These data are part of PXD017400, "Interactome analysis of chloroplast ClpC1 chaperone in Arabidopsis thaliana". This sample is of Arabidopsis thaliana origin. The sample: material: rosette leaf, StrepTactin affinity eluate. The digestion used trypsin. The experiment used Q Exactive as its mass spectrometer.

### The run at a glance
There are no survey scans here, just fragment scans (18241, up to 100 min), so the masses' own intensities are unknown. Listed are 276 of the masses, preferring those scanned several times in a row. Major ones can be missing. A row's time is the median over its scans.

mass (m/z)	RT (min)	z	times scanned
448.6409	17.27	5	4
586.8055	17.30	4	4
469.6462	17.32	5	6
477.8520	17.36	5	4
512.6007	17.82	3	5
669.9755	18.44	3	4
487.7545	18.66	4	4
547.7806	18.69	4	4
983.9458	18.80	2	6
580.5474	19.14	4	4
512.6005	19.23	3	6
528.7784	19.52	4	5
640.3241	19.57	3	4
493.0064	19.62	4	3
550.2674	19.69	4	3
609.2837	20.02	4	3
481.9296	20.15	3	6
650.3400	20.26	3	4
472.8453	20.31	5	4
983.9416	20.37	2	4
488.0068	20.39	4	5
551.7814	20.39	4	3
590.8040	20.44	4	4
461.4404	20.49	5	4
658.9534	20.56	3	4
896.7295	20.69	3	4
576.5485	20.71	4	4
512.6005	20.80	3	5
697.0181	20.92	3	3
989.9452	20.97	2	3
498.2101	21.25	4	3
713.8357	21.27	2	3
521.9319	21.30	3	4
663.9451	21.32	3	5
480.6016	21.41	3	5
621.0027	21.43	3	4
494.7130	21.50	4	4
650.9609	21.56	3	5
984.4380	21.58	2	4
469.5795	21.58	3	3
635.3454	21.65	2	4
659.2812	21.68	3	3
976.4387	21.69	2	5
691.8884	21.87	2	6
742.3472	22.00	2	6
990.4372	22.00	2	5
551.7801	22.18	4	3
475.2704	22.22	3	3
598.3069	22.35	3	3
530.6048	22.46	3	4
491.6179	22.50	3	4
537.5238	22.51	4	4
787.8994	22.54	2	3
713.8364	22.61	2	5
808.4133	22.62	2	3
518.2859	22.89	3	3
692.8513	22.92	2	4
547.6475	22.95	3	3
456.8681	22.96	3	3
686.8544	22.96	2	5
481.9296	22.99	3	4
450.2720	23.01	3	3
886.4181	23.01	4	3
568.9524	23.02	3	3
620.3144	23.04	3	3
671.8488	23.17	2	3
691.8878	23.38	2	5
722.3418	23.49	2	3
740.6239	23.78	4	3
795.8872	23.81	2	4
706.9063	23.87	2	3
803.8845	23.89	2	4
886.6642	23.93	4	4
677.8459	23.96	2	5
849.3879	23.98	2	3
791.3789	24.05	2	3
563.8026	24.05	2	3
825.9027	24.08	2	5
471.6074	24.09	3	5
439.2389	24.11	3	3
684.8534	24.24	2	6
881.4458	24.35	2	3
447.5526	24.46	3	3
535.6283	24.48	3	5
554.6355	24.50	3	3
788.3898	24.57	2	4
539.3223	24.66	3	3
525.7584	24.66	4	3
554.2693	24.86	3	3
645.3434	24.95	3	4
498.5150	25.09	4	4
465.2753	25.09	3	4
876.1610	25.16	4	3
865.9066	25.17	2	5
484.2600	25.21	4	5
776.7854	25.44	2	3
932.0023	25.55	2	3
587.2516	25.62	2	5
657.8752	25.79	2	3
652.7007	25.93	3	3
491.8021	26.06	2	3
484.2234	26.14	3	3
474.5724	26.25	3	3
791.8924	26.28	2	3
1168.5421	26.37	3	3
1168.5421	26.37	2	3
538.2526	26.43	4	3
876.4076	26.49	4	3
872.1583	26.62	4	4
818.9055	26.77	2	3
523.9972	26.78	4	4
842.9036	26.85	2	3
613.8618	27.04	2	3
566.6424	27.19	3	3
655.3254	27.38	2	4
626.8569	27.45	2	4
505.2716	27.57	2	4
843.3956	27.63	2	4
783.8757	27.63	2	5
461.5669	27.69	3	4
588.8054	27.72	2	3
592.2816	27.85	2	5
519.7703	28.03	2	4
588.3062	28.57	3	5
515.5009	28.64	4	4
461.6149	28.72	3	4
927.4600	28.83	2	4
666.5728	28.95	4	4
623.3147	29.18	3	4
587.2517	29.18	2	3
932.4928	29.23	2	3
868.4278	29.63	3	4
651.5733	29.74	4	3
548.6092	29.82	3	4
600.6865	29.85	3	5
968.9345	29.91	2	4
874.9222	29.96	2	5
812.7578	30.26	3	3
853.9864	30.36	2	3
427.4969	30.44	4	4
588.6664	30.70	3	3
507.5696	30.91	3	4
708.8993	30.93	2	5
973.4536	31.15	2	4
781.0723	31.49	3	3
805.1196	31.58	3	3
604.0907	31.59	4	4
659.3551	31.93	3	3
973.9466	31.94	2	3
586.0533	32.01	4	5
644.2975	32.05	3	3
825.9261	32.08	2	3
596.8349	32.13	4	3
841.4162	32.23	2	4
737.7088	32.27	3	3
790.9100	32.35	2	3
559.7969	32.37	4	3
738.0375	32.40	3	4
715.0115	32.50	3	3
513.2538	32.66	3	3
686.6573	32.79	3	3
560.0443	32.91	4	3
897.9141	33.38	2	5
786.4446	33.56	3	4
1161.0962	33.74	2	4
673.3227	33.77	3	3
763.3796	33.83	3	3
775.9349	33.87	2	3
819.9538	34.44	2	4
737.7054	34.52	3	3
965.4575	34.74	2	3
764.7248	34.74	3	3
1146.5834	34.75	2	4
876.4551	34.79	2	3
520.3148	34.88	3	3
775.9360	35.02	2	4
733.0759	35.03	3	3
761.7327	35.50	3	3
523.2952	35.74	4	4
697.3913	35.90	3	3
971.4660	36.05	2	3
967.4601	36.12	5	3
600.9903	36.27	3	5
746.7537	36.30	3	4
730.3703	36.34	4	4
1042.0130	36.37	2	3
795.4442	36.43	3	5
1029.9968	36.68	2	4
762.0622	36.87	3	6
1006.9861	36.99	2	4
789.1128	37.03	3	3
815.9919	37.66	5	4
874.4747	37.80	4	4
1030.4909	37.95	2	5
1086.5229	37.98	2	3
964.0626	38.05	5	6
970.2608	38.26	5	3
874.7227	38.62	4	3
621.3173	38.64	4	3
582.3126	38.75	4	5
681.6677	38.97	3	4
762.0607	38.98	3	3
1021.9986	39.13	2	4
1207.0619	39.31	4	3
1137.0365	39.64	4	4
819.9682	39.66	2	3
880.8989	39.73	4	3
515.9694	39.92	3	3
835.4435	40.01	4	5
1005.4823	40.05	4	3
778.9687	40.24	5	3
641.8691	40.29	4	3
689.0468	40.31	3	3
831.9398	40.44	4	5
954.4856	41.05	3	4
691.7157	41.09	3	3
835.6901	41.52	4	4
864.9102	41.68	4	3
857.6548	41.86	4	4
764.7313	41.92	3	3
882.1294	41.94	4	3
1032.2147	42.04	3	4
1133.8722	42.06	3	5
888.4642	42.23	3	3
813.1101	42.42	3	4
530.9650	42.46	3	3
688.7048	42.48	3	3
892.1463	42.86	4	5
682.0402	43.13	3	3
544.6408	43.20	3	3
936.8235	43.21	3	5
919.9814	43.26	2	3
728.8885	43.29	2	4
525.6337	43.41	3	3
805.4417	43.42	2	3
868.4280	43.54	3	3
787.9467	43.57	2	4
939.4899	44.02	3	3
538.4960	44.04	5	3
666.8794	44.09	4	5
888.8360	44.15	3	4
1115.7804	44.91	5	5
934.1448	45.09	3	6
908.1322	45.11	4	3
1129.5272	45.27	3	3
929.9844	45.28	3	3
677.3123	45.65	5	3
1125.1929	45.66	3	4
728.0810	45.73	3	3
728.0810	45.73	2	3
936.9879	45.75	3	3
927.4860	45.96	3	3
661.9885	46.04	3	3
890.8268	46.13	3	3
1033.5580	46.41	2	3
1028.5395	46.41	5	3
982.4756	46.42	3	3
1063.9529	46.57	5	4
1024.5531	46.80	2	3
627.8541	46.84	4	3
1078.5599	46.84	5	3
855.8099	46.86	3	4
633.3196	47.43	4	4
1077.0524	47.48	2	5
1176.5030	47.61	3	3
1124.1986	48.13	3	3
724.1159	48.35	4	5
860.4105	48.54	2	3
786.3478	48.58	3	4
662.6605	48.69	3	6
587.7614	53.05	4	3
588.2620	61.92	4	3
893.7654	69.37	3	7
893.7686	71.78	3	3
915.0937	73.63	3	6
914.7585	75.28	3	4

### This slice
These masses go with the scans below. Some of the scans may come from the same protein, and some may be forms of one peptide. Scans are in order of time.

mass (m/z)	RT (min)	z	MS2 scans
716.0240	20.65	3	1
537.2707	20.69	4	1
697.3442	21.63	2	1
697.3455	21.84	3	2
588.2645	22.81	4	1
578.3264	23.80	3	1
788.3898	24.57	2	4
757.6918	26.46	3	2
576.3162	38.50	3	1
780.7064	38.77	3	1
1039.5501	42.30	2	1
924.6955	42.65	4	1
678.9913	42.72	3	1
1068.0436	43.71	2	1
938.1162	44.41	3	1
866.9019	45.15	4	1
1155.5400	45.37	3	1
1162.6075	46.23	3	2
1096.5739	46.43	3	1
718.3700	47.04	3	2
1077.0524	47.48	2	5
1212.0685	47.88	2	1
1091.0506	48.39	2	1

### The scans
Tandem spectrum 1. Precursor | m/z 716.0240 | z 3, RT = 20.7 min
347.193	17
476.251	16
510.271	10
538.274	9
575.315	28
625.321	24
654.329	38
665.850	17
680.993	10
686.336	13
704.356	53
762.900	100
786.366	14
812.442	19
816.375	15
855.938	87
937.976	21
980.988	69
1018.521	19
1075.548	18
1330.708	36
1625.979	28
Rank 1: ANSYSVHGAALGEK[Carbamidomethyl]EVEATR, weak; ANSYSVHGAALGE[Carbamidomethyl]KEVEATR, very weak; ANSYSVH[Carbamidomethyl]GAALGEKEVEATR, very weak
Positional isomers that this scan does not fully resolve.
Protein: Transketolase-1, chloroplastic (TKL-1, Q8RWV0) (or a close relative), if the peptide is right
Assignments (best match): y4 at 476.251, y5 at 575.315, y6 at 704.356, y8 at 1018.521, y9 at 1075.548, y9(2+) at 538.274, y12 at 1330.708, y12(2+) at 665.850, y14(2+) at 762.900, y15(2+) at 812.442, y16(2+) at 855.938, y17(3+) at 625.321, y18(2+) at 980.988, y18(3+) at 654.329, b8 at 816.375, b15(2+) at 786.366, y6-H2O at 686.336

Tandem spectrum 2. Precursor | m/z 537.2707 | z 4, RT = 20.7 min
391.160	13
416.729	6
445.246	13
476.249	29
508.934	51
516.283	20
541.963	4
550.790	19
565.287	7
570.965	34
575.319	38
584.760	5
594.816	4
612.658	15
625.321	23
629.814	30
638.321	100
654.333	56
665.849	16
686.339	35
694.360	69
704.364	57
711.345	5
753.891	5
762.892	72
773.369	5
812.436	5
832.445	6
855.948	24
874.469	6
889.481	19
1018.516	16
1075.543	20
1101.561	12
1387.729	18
Rank 1: ANSYSVHGAALGEK[Carbamidomethyl]EVEATR, moderate
Protein: Transketolase-1, chloroplastic (TKL-1, Q8RWV0) (or a close relative), if the peptide is right
Assignments: y4 at 476.249, y5 at 575.319, y6 at 704.364, y7 at 889.481, y7(2+) at 445.246, y8 at 1018.516, y9 at 1075.543, y10(2+) at 594.816, y12(2+) at 665.849, y13 at 1387.729, y13(2+) at 694.360, y14(2+) at 762.892, y14(3+) at 508.934, y15(2+) at 812.436, y15(3+) at 541.963, y16(2+) at 855.948, y16(3+) at 570.965, y17(3+) at 625.321, y18(3+) at 654.333, y6-H2O at 686.339, y14-H2O(2+) at 753.891

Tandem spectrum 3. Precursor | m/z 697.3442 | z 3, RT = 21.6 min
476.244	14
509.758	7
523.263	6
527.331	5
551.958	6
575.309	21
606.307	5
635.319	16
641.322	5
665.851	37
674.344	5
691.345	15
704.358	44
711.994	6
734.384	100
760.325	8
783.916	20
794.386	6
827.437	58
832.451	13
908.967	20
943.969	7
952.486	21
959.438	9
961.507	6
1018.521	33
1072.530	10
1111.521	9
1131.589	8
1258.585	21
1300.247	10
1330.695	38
Rank 1: AN[Deamidated]SYSVHGAALGEKEVEATR, strong
Protein: Transketolase-1, chloroplastic (TKL-1, Q8RWV0) (or a close relative)
Assignments: y4 at 476.244, y5 at 575.309, y6 at 704.358, y7 at 832.451, y8 at 961.507, y9 at 1018.521, y9(2+) at 509.758, y10 at 1131.589, y13 at 1330.695, y13(2+) at 665.851, y14(2+) at 734.384, y15(2+) at 783.916, y16(2+) at 827.437, y17(2+) at 908.967, y17(3+) at 606.307, y18(2+) at 952.486, y18(3+) at 635.319, b7 at 760.325, b10 at 959.438, b13 at 1258.585, y18-NH3(2+) at 943.969, b12-H2O at 1111.521, precursor-H2O(3+) at 691.345

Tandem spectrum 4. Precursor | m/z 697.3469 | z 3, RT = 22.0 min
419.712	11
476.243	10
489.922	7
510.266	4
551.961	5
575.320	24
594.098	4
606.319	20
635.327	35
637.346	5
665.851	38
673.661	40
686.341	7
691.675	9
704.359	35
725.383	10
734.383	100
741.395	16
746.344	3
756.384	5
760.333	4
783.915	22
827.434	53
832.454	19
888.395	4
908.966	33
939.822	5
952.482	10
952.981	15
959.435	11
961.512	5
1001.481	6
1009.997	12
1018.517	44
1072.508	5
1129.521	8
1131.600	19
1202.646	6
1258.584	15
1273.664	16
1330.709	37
The same precursor as scan 3 and at about the same time. Recurring here: that scan's y13, y13(2+), y14(2+), y15(2+), y16(2+), y17(2+), y18(2+) and y18(3+).
Rank 1: AN[Deamidated]SYSVHGAALGEKEVEATR, very strong
Protein: Transketolase-1, chloroplastic (TKL-1, Q8RWV0) (or a close relative)
Assignments: y4 at 476.243, y5 at 575.320, y6 at 704.359, y7 at 832.454, y8 at 961.512, y9 at 1018.517, y10 at 1131.600, y11 at 1202.646, y12 at 1273.664, y12(2+) at 637.346, y13 at 1330.709, y13(2+) at 665.851, y14(2+) at 734.383, y15(2+) at 783.915, y16(2+) at 827.434, y17(2+) at 908.966, y18(2+) at 952.482, y18(3+) at 635.327, y19(2+) at 1009.997, b7 at 760.333, b9 at 888.395, b10 at 959.435, b11 at 1072.508, b12 at 1129.521, b13 at 1258.584, y6-H2O at 686.341, y9-NH3 at 1001.481, y14-H2O(2+) at 725.383, precursor-NH3(3+) at 691.675, y18(2+) 13C at 952.981

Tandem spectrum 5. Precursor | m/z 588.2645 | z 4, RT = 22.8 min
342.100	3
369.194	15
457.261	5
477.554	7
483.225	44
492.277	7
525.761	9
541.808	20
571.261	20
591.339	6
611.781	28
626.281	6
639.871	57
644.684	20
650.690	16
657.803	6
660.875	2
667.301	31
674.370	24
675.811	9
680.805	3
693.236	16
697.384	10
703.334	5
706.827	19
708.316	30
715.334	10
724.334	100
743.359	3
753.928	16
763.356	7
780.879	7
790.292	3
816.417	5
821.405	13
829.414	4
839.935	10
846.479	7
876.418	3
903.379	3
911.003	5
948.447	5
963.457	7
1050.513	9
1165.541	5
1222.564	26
Rank 1: GFEDDEPLPQGDTQIHSDGHR, very strong
Protein: hypothetical protein (AT9943_LOCUS644, A0A7G2DR37)
Assignments: y3 at 369.194, y5 at 571.261, y6 at 708.316, y7 at 821.405, y9 at 1050.513, y9(2+) at 525.761, y10 at 1165.541, y11 at 1222.564, y11(2+) at 611.781, y12(2+) at 675.811, y13(2+) at 724.334, y13(3+) at 483.225, y14(2+) at 780.879, y15(2+) at 829.414, b6 at 693.236, b7 at 790.292, b8 at 903.379, y12-NH3(2+) at 667.301, y13-H2O(2+) at 715.334

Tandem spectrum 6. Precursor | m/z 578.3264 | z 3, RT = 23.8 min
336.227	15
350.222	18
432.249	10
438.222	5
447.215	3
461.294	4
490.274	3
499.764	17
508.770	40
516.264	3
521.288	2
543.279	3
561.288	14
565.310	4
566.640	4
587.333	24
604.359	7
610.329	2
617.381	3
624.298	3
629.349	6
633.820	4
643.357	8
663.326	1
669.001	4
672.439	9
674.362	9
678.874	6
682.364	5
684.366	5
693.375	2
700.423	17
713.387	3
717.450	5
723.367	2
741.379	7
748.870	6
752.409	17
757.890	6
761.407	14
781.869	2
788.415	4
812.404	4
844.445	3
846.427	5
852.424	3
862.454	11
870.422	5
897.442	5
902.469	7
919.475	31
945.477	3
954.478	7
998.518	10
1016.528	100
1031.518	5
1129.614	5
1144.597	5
Rank 1: QKLPHLPGTSIEGVEK, very strong
Protein: Transketolase-1, chloroplastic (TKL-1, Q8RWV0)
Assignments: y4 at 432.249, y5 at 561.288, y7 at 761.407, y8 at 862.454, y9 at 919.475, y10 at 1016.528, y10(2+) at 508.770, y11 at 1129.614, y11(2+) at 565.310, y13(2+) at 682.364, b5 at 604.359, b6 at 717.450, y5-H2O at 543.279, y8-H2O at 844.445, y10-H2O at 998.518, y10-H2O(2+) at 499.764, b5-NH3 at 587.333, b6-H2O(2+) at 350.222

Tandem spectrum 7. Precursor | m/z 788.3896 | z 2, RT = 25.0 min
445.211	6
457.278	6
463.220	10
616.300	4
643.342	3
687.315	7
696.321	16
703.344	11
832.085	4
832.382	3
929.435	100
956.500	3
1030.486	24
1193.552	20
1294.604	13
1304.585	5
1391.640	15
Rank 1: ALPTYTPESPGDATR, very strong
Protein: Transketolase-1, chloroplastic (TKL-1, Q8RWV0)
Assignments: y6 at 616.300, y7 at 703.344, y8 at 832.382, y9 at 929.435, y10 at 1030.486, y11 at 1193.552, y12 at 1294.604, y13 at 1391.640, y13(2+) at 696.321, y4-NH3 at 445.211, y13-H2O(2+) at 687.315, int. PTYT at 463.220

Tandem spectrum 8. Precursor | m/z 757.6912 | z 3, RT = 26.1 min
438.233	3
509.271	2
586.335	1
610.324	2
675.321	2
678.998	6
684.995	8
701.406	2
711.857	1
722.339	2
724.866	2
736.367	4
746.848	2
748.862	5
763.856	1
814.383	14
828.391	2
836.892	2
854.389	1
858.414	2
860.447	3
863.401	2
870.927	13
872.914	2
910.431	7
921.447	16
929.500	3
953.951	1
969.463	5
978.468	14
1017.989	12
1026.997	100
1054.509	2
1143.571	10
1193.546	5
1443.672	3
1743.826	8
Rank 1: AM[Oxidation]PNTLMFRPADGNETAGAYK, very strong
Protein: Transketolase-1, chloroplastic (TKL-1, Q8RWV0)
Assignments: y4 at 438.233, y5 at 509.271, y6 at 610.324, y9 at 910.431, y12 at 1193.546, y13(2+) at 675.321, y14(2+) at 748.862, y15(2+) at 814.383, y16(2+) at 870.927, y17(2+) at 921.447, y18(2+) at 978.468, y19(2+) at 1026.997, y7-NH3 at 722.339, y18-H2O(2+) at 969.463, y19-H2O(2+) at 1017.989

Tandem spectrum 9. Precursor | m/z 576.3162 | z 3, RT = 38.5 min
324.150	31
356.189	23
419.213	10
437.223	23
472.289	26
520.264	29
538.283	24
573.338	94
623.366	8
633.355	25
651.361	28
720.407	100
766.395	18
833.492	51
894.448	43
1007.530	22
Rank 1: HWITIN[Deamidated]QLFTVPTR, very strong
Protein: Myrosinase 2 (TGG2, Q9C5C2)
Assignments: y4 at 472.289, y5 at 573.338, y6 at 720.407, y7 at 833.492, b2 at 324.150, b3 at 437.223, b4 at 538.283, b5 at 651.361, b6 at 766.395, b7 at 894.448, b8 at 1007.530, y3-NH3 at 356.189, b3-H2O at 419.213, b4-H2O at 520.264, b5-H2O at 633.355, a5 at 623.366

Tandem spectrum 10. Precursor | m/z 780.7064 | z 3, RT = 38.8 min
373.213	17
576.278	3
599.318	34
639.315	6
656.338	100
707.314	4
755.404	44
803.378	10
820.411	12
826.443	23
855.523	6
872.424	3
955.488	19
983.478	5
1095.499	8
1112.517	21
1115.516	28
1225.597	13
Rank 1: YMVANQLYELC[Carbamidomethyl]EAVGPEPTR, very strong
Protein: Serine/threonine-protein phosphatase 2A 65 kDa regulatory subunit A beta isoform (PP2AA2, Q38950) (or a close relative)
Assignments: y3 at 373.213, y5 at 599.318, y6 at 656.338, y7 at 755.404, y8 at 826.443, y9 at 955.488, y10 at 1115.516, b6 at 707.314, b7 at 820.411, b8 at 983.478, b9 at 1112.517, b10 at 1225.597, y6-NH3 at 639.315, y15-H2O(2+) at 872.424, b7-NH3 at 803.378, b9-NH3 at 1095.499

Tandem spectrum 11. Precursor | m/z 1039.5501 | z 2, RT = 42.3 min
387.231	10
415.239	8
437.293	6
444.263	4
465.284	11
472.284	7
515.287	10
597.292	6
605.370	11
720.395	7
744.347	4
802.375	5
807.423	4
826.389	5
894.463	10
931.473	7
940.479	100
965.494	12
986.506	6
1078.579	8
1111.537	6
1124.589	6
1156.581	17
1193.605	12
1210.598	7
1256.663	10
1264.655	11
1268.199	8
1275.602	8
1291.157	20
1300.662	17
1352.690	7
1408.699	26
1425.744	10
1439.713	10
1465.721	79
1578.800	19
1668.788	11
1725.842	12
Rank 1: VVPGFLGGSADLASSN[Deamidated]MTLLK, very strong
Protein: Transketolase-1, chloroplastic (TKL-1, Q8RWV0)
Assignments: y5 at 605.370, y6 at 720.395, y7 at 807.423, y8 at 894.463, y9 at 965.494, y10 at 1078.579, y11 at 1193.605, y12 at 1264.655, y14 at 1408.699, y15 at 1465.721, y16 at 1578.800, y19(2+) at 940.479, y19-H2O(2+) at 931.473

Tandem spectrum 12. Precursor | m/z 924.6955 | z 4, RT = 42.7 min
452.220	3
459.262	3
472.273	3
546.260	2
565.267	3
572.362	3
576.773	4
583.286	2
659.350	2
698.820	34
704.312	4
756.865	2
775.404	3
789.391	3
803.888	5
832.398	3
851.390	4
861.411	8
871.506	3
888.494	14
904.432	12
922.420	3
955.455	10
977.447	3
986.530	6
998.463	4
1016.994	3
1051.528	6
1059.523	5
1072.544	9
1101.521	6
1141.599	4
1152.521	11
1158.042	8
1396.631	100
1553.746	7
Rank 1: TKYGDPLIYVTEN[Deamidated]GFSTSGGPIPFTEAFHDYNR via the M+1 peak, moderate; TKYGDPLIYVTENGFSTSGGPIPFTEAFHDYNR via the M+2 peak, very weak
Either deamidation, or the instrument picked a heavier isotope.
Protein: Myrosinase 2 (TGG2, Q9C5C2)
Assignments (best match): y3 at 452.220, y5 at 704.312, y6 at 851.390, y7 at 922.420, y9 at 1152.521, y11 at 1396.631, y11(2+) at 698.820, y13(2+) at 803.888, y14(2+) at 832.398, y16(2+) at 904.432, y18(2+) at 998.463, y21(2+) at 1158.042, y30(3+) at 1101.521, b5 at 565.267, b7 at 775.404, b8 at 888.494, b9 at 1051.528, int. IPFT at 459.262, int. PFTEA at 546.260

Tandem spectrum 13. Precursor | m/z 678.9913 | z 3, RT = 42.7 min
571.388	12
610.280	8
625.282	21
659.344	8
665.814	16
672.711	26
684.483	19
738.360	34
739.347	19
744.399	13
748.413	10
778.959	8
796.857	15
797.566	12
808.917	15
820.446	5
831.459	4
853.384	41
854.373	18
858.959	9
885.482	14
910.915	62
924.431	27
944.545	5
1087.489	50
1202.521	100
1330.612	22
Rank 1: TIIDDFKDYADLC[Carbamidomethyl]FE[Methyl]R, moderate; TIIDDFKDYADLC[Carbamidomethyl]FER[Methyl], very weak
Positional isomers that this scan does not fully resolve.
Protein: Myrosinase 2 (TGG2, Q9C5C2)
Assignments (best match): y4 at 625.282, y5 at 738.360, y6 at 853.384, y7 at 924.431, y8 at 1087.489, y9 at 1202.521, y10 at 1330.612, y10(2+) at 665.814, y11(2+) at 739.347, y12(2+) at 796.857, y13(2+) at 854.373, y14(2+) at 910.915

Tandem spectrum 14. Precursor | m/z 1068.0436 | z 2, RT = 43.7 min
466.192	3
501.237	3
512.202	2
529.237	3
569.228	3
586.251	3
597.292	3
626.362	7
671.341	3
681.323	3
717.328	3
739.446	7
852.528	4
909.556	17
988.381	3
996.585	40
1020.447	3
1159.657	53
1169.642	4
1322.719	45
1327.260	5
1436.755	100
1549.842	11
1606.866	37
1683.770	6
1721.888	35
Rank 1: GINEDGINYYSGLID[Dehydrated]GLIAR, moderate
Protein: Myrosinase 2 (TGG2, Q9C5C2), if the peptide is right
Assignments: y6 at 626.362, y7 at 739.446, y8 at 852.528, y9 at 909.556, y10 at 996.585, y11 at 1159.657, y12 at 1322.719, y13 at 1436.755, y14 at 1549.842, y15 at 1606.866, y16 at 1721.888, b6 at 586.251, b5-NH3 at 512.202, b6-NH3 at 569.228, b7-H2O at 681.323

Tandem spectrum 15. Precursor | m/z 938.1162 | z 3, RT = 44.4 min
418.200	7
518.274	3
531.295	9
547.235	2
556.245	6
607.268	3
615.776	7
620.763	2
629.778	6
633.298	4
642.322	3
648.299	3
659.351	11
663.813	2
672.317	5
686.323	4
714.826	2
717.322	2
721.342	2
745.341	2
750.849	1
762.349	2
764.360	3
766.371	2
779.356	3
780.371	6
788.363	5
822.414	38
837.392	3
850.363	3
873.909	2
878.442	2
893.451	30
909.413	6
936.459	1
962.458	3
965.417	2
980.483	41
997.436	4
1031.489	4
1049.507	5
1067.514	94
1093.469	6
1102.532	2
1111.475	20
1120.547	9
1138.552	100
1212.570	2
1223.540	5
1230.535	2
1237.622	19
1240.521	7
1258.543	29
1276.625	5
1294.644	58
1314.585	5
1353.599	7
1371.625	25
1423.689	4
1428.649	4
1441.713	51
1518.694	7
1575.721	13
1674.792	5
Rank 1: FNKQDFESDFIFGVASSAYQIEGGR, very strong
Protein: Myrosinase 2 (TGG2, Q9C5C2)
Assignments: y5 at 531.295, y6 at 659.351, y7 at 822.414, y8 at 893.451, y9 at 980.483, y10 at 1067.514, y11 at 1138.552, y12 at 1237.622, y13 at 1294.644, y14 at 1441.713, b4 at 518.274, b5 at 633.298, b6 at 780.371, b7 at 909.413, b9 at 1111.475, b9(2+) at 556.245, b10 at 1258.543, b10(2+) at 629.778, b11 at 1371.625, b11(2+) at 686.323, b12 at 1518.694, b13 at 1575.721, b13(2+) at 788.363, b14 at 1674.792, y6-NH3 at 642.322, y10-H2O at 1049.507, y11-H2O at 1120.547, y13-H2O at 1276.625, b9-H2O at 1093.469, b9-H2O(2+) at 547.235, b10-H2O at 1240.521, b12-H2O(2+) at 750.849, b13-H2O(2+) at 779.356

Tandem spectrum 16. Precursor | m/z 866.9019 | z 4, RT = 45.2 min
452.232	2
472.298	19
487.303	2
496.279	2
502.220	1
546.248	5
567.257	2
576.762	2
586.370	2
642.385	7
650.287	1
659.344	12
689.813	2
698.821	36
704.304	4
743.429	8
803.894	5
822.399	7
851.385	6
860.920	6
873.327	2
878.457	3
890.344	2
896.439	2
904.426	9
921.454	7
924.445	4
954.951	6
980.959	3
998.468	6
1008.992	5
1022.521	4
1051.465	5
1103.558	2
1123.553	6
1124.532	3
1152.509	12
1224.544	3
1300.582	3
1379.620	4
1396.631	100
Rank 1: YGDPLIYVTENGFSTSGGPIPFTEAFHDYNR, strong
Protein: Myrosinase 2 (TGG2, Q9C5C2)
Assignments: y3 at 452.232, y4 at 567.257, y5 at 704.304, y6 at 851.385, y8 at 1051.465, y9 at 1152.509, y9(2+) at 576.762, y10(2+) at 650.287, y11 at 1396.631, y11(2+) at 698.821, y13(2+) at 803.894, y15(2+) at 860.920, y16(2+) at 904.426, y17(2+) at 954.951, y18(2+) at 998.468, b5 at 546.248, b6 at 659.344, b7 at 822.399, b8 at 921.454, b9 at 1022.521, y11-NH3 at 1379.620, y11-H2O(2+) at 689.813

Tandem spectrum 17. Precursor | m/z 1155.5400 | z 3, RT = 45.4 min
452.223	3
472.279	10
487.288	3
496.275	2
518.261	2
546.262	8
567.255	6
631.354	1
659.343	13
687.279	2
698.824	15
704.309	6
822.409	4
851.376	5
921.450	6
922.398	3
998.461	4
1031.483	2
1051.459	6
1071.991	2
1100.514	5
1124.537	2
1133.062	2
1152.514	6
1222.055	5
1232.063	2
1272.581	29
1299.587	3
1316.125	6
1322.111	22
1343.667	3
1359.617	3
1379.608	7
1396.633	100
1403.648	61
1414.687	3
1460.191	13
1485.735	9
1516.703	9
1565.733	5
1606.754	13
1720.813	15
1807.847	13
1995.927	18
The same neutral mass as scan 16, in a different charge state and at about the same time. Shared peaks include that scan's y4, y5, y6, y8, y9, y11, y11(2+) and y18(2+).
Rank 1: YGDPLIYVTENGFSTSGGPIPFTEAFHDYNR, very strong
Protein: Myrosinase 2 (TGG2, Q9C5C2)
Assignments: y3 at 452.223, y4 at 567.255, y5 at 704.309, y6 at 851.376, y8 at 1051.459, y9 at 1152.514, y10 at 1299.587, y11 at 1396.633, y11(2+) at 698.824, y13 at 1606.754, y15 at 1720.813, y16 at 1807.847, y18 at 1995.927, y18(2+) at 998.461, y19(2+) at 1071.991, y20(2+) at 1100.514, y22(2+) at 1222.055, y23(2+) at 1272.581, y24(2+) at 1322.111, y25(2+) at 1403.648, y26(2+) at 1460.191, b5 at 546.262, b6 at 659.343, b7 at 822.409, y5-NH3 at 687.279, y11-NH3 at 1379.608, a5 at 518.261

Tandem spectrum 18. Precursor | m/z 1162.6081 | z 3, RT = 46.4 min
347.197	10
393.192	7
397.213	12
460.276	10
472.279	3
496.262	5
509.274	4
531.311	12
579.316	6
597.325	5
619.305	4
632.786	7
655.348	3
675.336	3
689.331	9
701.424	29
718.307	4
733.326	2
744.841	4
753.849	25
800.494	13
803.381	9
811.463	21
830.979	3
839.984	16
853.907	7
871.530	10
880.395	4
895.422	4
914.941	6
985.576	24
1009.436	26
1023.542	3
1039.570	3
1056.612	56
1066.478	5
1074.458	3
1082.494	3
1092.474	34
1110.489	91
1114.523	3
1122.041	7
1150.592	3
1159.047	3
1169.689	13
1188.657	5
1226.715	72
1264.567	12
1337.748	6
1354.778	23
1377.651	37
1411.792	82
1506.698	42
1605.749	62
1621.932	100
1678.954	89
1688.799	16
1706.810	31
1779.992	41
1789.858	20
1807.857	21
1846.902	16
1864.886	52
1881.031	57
Rank 1: TPGHPENFETPGIEVTTGPLGQGIANAVGLALAEK, very strong
Protein: Transketolase-1, chloroplastic (TKL-1, Q8RWV0)
Assignments: y3 at 347.197, y4 at 460.276, y5 at 531.311, y7 at 701.424, y8 at 800.494, y9 at 871.530, y10 at 985.576, y11 at 1056.612, y12 at 1169.689, y13 at 1226.715, y14 at 1354.778, y15 at 1411.792, y17 at 1621.932, y17(2+) at 811.463, y18 at 1678.954, y18(2+) at 839.984, y19 at 1779.992, y20 at 1881.031, y25(2+) at 1188.657, b4 at 393.192, b7 at 733.326, b8 at 880.395, b9 at 1009.436, b10 at 1110.489, b12 at 1264.567, b12(2+) at 632.786, b13 at 1377.651, b13(2+) at 689.331, b14 at 1506.698, b14(2+) at 753.849, b15 at 1605.749, b15(2+) at 803.381, b16 at 1706.810, b16(2+) at 853.907, b17 at 1807.857, b18 at 1864.886, b23(2+) at 1159.047, y11-NH3 at 1039.570, y14-NH3 at 1337.748, y18-H2O(2+) at 830.979, b10-H2O at 1092.474, b14-H2O(2+) at 744.841, b16-H2O at 1688.799, b17-H2O at 1789.858, b17-H2O(2+) at 895.422, b22-NH3(2+) at 1122.041, a10 at 1082.494, int. PGIE at 397.213, int. PGIEVT at 597.325, int. PENFET at 718.307

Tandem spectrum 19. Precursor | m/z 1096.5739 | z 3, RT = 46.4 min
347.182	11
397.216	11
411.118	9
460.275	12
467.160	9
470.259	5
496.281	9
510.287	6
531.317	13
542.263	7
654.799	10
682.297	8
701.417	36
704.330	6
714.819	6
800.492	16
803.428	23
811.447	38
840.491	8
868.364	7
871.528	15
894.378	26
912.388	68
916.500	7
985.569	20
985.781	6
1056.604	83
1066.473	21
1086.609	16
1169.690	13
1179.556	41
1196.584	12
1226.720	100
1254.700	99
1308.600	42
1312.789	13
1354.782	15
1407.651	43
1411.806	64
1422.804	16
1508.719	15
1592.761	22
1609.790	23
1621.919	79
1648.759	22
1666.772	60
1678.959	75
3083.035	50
Relative to scan 18, this peptide measures about 198.10 Da lighter. The peaks in common include that scan's y10, y11, y12, y13, y14, y15, y17 and y18. Moved by the same mass: that scan's b8 to 682.297 (b6 here), b10 to 912.388 (b8 here), b12 to 1066.473 (b10 here), b13 to 1179.556 (b11 here), b14 to 1308.600 (b12 here).
Rank 1: GHPENFETPGIEVTTGPLGQGIANAVGLALAEK, very strong
Protein: Transketolase-1, chloroplastic (TKL-1, Q8RWV0)
Assignments: y4 at 460.275, y5 at 531.317, y7 at 701.417, y8 at 800.492, y9 at 871.528, y10 at 985.569, y11 at 1056.604, y12 at 1169.690, y13 at 1226.720, y14 at 1354.782, y15 at 1411.806, y17 at 1621.919, y18 at 1678.959, b6 at 682.297, b8 at 912.388, b10 at 1066.473, b11 at 1179.556, b12 at 1308.600, b12(2+) at 654.799, b13 at 1407.651, b13(2+) at 704.330, b14 at 1508.719, b16 at 1666.772, b8-H2O at 894.378, b16-H2O at 1648.759, int. PGIEV at 496.281

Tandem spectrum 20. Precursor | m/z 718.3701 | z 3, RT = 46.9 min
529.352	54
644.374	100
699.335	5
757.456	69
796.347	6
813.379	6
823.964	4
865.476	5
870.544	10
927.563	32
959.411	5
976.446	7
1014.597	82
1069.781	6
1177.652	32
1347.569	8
Rank 1: GINEDGINYYSGLIDGLIAR, strong
Protein: Myrosinase 2 (TGG2, Q9C5C2)
Assignments: y5 at 529.352, y6 at 644.374, y7 at 757.456, y8 at 870.544, y9 at 927.563, y10 at 1014.597, y11 at 1177.652, b7 at 699.335, b8 at 813.379, b9 at 976.446, b8-NH3 at 796.347, b9-NH3 at 959.411

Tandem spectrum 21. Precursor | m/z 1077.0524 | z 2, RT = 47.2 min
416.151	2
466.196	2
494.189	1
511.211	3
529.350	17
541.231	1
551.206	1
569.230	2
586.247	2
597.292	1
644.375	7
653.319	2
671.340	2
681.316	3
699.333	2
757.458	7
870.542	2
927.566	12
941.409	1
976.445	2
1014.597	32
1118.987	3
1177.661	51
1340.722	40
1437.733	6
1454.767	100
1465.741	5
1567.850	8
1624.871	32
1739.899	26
The same neutral mass as scan 20, in a different charge state and at about the same time. Shared peaks include that scan's b9, y5, y6, y7, y8, y9, y10 and y11.
Rank 1: GINEDGINYYSGLIDGLIAR, very strong
Protein: Myrosinase 2 (TGG2, Q9C5C2)
Assignments: y5 at 529.350, y6 at 644.375, y7 at 757.458, y8 at 870.542, y9 at 927.566, y10 at 1014.597, y11 at 1177.661, y12 at 1340.722, y13 at 1454.767, y14 at 1567.850, y15 at 1624.871, y16 at 1739.899, b6 at 586.247, b7 at 699.333, b9 at 976.445, y13-NH3 at 1437.733, b5-H2O at 511.211, b7-H2O at 681.316, a7 at 671.340

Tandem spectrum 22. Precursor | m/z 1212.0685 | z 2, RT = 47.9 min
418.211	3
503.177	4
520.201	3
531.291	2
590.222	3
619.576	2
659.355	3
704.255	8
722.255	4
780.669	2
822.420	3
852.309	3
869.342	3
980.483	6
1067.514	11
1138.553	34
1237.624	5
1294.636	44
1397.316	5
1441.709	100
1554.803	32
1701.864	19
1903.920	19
Compared with scan 15, this peptide measures about 389.20 Da lighter. Shared peaks include scan 15's y6, y7, y9, y10, y11, y12, y13 and y14. Shifted by that mass: that scan's b7 to 520.201 (b4 here), b9 to 722.255 (b6 here), b10 to 869.342 (b7 here).
Rank 1: QDFESDFIFGVASSAYQIEGGR, very strong
Protein: Myrosinase 2 (TGG2, Q9C5C2)
Assignments: y4 at 418.211, y5 at 531.291, y6 at 659.355, y7 at 822.420, y9 at 980.483, y10 at 1067.514, y11 at 1138.553, y12 at 1237.624, y13 at 1294.636, y14 at 1441.709, y15 at 1554.803, y16 at 1701.864, y18 at 1903.920, b4 at 520.201, b6 at 722.255, b7 at 869.342, b4-NH3 at 503.177, b6-H2O at 704.255, b7-NH3 at 852.309

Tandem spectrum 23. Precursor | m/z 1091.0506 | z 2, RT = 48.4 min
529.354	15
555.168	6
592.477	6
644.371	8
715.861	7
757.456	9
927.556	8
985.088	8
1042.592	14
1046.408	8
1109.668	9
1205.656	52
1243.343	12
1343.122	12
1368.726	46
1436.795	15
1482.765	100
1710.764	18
Rank 1: GINEDGINYYS[Formyl]GLIDGLIAR, weak
Protein: Myrosinase 2 (TGG2, Q9C5C2), if the peptide is right
Assignments: y5 at 529.354, y6 at 644.371, y7 at 757.456, y9 at 927.556, y10 at 1042.592, y11 at 1205.656, y12 at 1368.726, y13 at 1482.765

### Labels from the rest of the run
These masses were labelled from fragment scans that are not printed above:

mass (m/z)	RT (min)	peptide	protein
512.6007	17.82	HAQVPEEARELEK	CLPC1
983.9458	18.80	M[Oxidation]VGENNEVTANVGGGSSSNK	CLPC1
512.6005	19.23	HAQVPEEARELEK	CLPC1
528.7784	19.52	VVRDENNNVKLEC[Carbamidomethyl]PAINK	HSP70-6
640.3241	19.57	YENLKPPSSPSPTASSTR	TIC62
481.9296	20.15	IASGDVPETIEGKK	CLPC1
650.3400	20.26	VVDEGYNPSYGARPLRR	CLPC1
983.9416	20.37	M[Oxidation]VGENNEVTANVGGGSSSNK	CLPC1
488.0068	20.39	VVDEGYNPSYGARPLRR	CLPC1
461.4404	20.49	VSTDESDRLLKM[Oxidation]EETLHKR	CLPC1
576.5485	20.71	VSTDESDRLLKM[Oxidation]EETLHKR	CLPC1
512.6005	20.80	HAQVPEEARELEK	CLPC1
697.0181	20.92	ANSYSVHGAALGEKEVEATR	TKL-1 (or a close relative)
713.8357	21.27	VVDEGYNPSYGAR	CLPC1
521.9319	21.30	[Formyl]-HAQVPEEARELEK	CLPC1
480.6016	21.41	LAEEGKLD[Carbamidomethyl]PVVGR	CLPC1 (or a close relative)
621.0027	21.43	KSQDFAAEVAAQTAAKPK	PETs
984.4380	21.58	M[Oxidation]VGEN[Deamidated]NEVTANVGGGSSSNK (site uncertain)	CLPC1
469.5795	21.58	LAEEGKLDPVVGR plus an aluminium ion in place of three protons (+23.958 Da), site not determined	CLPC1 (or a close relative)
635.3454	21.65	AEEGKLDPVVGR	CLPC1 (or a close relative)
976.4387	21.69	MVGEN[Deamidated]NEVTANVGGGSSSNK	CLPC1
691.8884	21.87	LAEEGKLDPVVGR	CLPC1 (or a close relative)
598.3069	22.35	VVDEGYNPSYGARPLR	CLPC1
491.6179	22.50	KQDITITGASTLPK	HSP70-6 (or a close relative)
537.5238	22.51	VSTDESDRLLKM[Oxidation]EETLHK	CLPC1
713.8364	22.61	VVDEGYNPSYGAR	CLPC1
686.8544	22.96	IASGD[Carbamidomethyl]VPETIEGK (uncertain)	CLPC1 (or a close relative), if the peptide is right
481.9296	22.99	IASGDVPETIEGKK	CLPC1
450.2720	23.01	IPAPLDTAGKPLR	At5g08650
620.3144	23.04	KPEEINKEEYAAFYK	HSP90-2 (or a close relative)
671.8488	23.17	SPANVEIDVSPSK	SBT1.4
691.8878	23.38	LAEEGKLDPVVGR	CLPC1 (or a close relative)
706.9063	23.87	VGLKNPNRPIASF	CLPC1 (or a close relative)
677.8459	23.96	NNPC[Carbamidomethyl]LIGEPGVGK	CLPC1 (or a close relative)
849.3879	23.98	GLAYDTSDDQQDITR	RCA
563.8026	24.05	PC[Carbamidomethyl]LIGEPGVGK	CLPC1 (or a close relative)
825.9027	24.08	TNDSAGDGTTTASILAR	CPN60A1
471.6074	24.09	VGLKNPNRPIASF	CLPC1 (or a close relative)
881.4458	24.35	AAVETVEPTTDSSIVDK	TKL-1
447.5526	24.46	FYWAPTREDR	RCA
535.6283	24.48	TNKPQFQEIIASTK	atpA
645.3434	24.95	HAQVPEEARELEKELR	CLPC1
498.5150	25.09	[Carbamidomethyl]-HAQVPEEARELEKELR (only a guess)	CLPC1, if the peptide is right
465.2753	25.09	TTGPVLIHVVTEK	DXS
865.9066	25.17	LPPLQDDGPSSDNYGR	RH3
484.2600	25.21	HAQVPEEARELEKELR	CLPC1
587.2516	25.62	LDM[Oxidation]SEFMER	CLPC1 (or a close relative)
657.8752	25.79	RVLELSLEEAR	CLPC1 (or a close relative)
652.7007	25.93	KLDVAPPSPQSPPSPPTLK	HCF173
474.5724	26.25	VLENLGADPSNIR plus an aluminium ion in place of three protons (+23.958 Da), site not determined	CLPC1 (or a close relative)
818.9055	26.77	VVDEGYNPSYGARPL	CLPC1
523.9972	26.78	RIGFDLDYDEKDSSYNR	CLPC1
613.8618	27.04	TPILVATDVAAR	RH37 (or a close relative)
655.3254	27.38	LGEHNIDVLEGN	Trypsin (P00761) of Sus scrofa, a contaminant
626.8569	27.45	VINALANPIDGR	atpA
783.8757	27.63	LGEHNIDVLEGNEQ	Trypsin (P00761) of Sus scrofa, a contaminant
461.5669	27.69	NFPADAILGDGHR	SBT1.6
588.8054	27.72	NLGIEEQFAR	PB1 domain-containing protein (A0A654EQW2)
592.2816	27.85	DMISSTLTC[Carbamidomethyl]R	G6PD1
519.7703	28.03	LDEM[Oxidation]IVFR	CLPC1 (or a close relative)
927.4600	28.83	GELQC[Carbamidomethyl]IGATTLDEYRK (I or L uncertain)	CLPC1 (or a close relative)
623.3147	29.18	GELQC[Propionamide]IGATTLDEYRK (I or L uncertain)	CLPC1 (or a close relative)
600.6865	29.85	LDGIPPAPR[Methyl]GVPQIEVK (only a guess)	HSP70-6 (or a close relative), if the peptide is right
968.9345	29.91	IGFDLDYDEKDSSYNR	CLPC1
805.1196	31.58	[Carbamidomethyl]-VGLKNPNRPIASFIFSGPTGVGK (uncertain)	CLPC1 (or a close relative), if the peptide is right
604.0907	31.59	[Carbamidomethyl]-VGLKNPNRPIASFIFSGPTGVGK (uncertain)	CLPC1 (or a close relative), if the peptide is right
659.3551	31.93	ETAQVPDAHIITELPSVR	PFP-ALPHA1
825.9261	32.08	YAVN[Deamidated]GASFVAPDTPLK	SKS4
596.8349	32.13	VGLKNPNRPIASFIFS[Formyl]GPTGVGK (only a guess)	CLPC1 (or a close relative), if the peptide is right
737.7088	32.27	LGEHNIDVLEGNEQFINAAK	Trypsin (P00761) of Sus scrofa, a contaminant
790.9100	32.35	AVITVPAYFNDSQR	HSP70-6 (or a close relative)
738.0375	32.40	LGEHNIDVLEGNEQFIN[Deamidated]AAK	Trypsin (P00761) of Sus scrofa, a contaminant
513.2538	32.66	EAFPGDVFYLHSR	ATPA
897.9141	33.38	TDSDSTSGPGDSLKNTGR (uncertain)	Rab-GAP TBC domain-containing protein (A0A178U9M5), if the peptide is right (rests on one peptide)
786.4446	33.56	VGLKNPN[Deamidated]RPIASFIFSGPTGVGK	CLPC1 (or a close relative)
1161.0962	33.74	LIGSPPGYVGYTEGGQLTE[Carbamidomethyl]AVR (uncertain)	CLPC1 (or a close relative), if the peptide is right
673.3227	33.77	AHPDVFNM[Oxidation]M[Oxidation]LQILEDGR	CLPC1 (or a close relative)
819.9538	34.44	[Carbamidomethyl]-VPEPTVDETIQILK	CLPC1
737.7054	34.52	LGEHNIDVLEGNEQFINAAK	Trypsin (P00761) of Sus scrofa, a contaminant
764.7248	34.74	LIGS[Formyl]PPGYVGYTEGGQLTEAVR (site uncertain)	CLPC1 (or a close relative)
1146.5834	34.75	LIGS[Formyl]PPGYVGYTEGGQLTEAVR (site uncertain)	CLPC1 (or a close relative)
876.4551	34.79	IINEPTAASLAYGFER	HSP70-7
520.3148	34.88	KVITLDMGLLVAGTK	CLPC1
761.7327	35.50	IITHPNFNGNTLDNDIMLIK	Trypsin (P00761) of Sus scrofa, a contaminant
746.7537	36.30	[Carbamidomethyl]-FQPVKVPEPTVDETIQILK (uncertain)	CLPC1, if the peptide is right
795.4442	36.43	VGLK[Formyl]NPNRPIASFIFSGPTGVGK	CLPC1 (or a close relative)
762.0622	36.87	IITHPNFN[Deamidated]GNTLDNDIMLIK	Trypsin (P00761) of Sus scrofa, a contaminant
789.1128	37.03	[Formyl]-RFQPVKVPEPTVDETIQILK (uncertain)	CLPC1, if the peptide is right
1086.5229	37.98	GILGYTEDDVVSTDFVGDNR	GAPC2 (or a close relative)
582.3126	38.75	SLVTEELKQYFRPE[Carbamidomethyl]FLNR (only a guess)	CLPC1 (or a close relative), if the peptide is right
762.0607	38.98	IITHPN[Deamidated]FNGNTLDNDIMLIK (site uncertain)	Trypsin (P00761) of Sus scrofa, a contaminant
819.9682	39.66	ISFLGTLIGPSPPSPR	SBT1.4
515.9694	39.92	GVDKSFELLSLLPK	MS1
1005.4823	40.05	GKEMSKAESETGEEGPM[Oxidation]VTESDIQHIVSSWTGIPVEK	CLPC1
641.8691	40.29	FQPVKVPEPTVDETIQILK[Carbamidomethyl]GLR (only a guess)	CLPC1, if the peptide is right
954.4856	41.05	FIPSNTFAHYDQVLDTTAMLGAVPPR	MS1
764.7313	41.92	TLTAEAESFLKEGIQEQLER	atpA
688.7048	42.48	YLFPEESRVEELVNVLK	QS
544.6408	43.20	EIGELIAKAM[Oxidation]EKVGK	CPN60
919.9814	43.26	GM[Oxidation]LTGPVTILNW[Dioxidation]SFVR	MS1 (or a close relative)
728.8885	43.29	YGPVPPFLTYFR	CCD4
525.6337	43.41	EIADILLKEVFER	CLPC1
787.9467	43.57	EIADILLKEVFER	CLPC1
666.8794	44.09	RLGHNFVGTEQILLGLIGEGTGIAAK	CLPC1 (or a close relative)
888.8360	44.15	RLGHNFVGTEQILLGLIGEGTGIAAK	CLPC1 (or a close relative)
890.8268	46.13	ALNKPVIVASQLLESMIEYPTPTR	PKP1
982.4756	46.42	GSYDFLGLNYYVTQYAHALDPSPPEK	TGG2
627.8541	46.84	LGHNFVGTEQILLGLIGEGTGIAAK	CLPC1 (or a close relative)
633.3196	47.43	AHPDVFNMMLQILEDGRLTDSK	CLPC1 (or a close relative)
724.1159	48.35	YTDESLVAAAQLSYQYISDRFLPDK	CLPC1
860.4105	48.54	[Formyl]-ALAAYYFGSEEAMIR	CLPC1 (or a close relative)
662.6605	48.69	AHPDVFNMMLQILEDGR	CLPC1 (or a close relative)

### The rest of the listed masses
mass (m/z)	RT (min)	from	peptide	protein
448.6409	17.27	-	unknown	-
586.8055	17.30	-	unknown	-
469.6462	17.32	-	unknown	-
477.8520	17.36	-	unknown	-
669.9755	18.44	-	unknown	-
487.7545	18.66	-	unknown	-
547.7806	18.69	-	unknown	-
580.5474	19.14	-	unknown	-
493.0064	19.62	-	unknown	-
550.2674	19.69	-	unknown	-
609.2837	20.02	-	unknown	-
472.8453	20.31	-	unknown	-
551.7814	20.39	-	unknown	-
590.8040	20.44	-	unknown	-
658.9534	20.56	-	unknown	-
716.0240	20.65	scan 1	ANSYSVHGAALGEK[Carbamidomethyl]EVEATR (only a guess)	TKL-1 (or a close relative), if the peptide is right
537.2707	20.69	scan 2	ANSYSVHGAALGEK[Carbamidomethyl]EVEATR (uncertain)	TKL-1 (or a close relative), if the peptide is right
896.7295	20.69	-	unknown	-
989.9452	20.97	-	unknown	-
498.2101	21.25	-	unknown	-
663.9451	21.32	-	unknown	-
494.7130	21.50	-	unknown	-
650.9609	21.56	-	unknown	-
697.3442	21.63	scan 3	AN[Deamidated]SYSVHGAALGEKEVEATR	TKL-1 (or a close relative)
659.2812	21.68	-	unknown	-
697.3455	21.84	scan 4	AN[Deamidated]SYSVHGAALGEKEVEATR	TKL-1 (or a close relative)
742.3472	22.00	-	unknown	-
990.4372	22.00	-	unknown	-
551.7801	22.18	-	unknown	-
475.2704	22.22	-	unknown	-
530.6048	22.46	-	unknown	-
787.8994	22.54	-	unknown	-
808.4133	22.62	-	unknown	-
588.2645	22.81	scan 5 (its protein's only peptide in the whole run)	GFEDDEPLPQGDTQIHSDGHR	hypothetical protein (A0A7G2DR37) (rests on one peptide)
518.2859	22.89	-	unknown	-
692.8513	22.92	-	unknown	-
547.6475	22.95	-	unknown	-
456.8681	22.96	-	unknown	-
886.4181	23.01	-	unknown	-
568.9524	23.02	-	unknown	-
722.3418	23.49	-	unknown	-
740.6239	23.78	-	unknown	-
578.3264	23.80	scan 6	QKLPHLPGTSIEGVEK	TKL-1
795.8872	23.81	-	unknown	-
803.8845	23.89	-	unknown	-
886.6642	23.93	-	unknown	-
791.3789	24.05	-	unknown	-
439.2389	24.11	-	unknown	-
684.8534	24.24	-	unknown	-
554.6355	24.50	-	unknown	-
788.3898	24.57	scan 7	ALPTYTPESPGDATR	TKL-1
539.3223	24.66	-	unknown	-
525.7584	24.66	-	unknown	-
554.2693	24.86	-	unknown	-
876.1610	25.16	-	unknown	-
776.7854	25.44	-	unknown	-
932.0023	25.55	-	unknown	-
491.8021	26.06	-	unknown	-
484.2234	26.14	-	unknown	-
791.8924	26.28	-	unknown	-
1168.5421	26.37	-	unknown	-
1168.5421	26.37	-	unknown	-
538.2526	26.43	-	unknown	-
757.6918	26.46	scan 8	AM[Oxidation]PNTLMFRPADGNETAGAYK	TKL-1
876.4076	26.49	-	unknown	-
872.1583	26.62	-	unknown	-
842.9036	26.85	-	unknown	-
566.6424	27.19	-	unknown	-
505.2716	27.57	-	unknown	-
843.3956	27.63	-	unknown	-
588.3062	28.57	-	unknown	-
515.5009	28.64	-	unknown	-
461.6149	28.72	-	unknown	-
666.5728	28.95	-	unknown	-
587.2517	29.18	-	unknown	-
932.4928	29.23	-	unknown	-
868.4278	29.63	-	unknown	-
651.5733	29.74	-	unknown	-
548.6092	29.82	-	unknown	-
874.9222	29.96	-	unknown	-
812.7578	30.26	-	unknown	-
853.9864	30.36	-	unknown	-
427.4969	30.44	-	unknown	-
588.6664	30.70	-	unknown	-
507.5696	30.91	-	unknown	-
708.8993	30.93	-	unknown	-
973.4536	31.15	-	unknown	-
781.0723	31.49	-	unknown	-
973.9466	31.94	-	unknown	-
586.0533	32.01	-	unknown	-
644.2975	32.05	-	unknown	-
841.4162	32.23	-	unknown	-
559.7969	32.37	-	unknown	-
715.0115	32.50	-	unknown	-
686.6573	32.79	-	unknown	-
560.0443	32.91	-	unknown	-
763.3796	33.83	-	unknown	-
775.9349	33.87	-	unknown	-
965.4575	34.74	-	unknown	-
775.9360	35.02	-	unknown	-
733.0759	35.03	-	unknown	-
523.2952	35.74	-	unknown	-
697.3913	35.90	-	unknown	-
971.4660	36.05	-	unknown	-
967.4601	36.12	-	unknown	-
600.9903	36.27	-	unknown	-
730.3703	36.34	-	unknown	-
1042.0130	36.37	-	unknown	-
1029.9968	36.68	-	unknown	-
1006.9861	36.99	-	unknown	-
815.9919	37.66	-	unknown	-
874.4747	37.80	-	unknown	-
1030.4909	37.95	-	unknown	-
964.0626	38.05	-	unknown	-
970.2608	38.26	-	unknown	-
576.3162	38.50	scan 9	HWITIN[Deamidated]QLFTVPTR	TGG2
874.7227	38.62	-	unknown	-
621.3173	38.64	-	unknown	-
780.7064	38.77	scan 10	YMVANQLYELC[Carbamidomethyl]EAVGPEPTR	PP2AA2 (or a close relative)
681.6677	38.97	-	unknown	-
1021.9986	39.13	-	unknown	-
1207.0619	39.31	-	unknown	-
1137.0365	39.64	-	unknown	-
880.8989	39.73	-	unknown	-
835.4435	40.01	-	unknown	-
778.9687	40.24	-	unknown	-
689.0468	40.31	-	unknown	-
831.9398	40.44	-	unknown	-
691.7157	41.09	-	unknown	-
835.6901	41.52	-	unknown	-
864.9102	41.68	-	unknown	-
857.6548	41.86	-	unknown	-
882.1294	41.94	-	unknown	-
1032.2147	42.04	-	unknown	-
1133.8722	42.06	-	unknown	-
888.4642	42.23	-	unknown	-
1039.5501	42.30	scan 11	VVPGFLGGSADLASSN[Deamidated]MTLLK	TKL-1
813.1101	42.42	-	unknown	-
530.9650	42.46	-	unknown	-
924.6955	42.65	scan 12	TKYGDPLIYVTEN[Deamidated]GFSTSGGPIPFTEAFHDYNR via the M+1 peak (uncertain)	TGG2
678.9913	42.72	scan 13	TIIDDFKDYADLC[Carbamidomethyl]FE[Methyl]R (site uncertain)	TGG2
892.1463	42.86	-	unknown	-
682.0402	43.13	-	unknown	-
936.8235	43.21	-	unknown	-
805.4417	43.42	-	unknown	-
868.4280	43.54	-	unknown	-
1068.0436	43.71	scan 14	GINEDGINYYSGLID[Dehydrated]GLIAR (uncertain)	TGG2, if the peptide is right
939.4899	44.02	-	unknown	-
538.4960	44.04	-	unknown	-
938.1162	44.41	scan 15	FNKQDFESDFIFGVASSAYQIEGGR	TGG2
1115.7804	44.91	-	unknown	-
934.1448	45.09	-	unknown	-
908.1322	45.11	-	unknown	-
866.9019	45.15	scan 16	YGDPLIYVTENGFSTSGGPIPFTEAFHDYNR	TGG2
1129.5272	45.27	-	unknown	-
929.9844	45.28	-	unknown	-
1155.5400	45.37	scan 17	YGDPLIYVTENGFSTSGGPIPFTEAFHDYNR	TGG2
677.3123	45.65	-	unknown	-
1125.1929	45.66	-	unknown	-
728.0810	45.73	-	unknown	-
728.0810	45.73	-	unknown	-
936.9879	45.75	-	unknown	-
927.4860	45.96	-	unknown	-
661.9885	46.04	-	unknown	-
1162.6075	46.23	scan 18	TPGHPENFETPGIEVTTGPLGQGIANAVGLALAEK	TKL-1
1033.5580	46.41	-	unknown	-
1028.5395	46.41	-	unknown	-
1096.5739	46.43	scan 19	GHPENFETPGIEVTTGPLGQGIANAVGLALAEK	TKL-1
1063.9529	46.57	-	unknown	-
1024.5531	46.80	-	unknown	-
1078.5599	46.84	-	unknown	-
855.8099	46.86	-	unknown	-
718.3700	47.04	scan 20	GINEDGINYYSGLIDGLIAR	TGG2
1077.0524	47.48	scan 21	GINEDGINYYSGLIDGLIAR	TGG2
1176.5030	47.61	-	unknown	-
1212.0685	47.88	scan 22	QDFESDFIFGVASSAYQIEGGR	TGG2
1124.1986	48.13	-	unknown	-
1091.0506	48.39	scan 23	GINEDGINYYS[Formyl]GLIDGLIAR (only a guess)	TGG2, if the peptide is right
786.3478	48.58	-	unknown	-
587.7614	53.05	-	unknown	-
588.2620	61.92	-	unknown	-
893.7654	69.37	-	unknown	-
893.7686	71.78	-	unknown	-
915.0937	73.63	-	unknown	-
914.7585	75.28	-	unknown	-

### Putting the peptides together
- Scans 3, 4, 6, 7, 8, 11, 18 and 19: 7 peptides of Transketolase-1, chloroplastic (TKL-1, Q8RWV0). These scans cover residues 175-209, 334-353, 420-434, 447-467, 562-582 and 599-614 of its 741 residues. 1 of the peptides could also come from a close relative. Scans 1 and 2 may belong here too.
- Scans 9, 12, 13, 15, 16, 17, 20, 21 and 22: 7 peptides of Myrosinase 2 (TGG2, Q9C5C2). These scans cover residues 50-74, 142-161, 189-204, 211-224 and 419-451 of its 547 residues. Scans 14 and 23 may belong here too.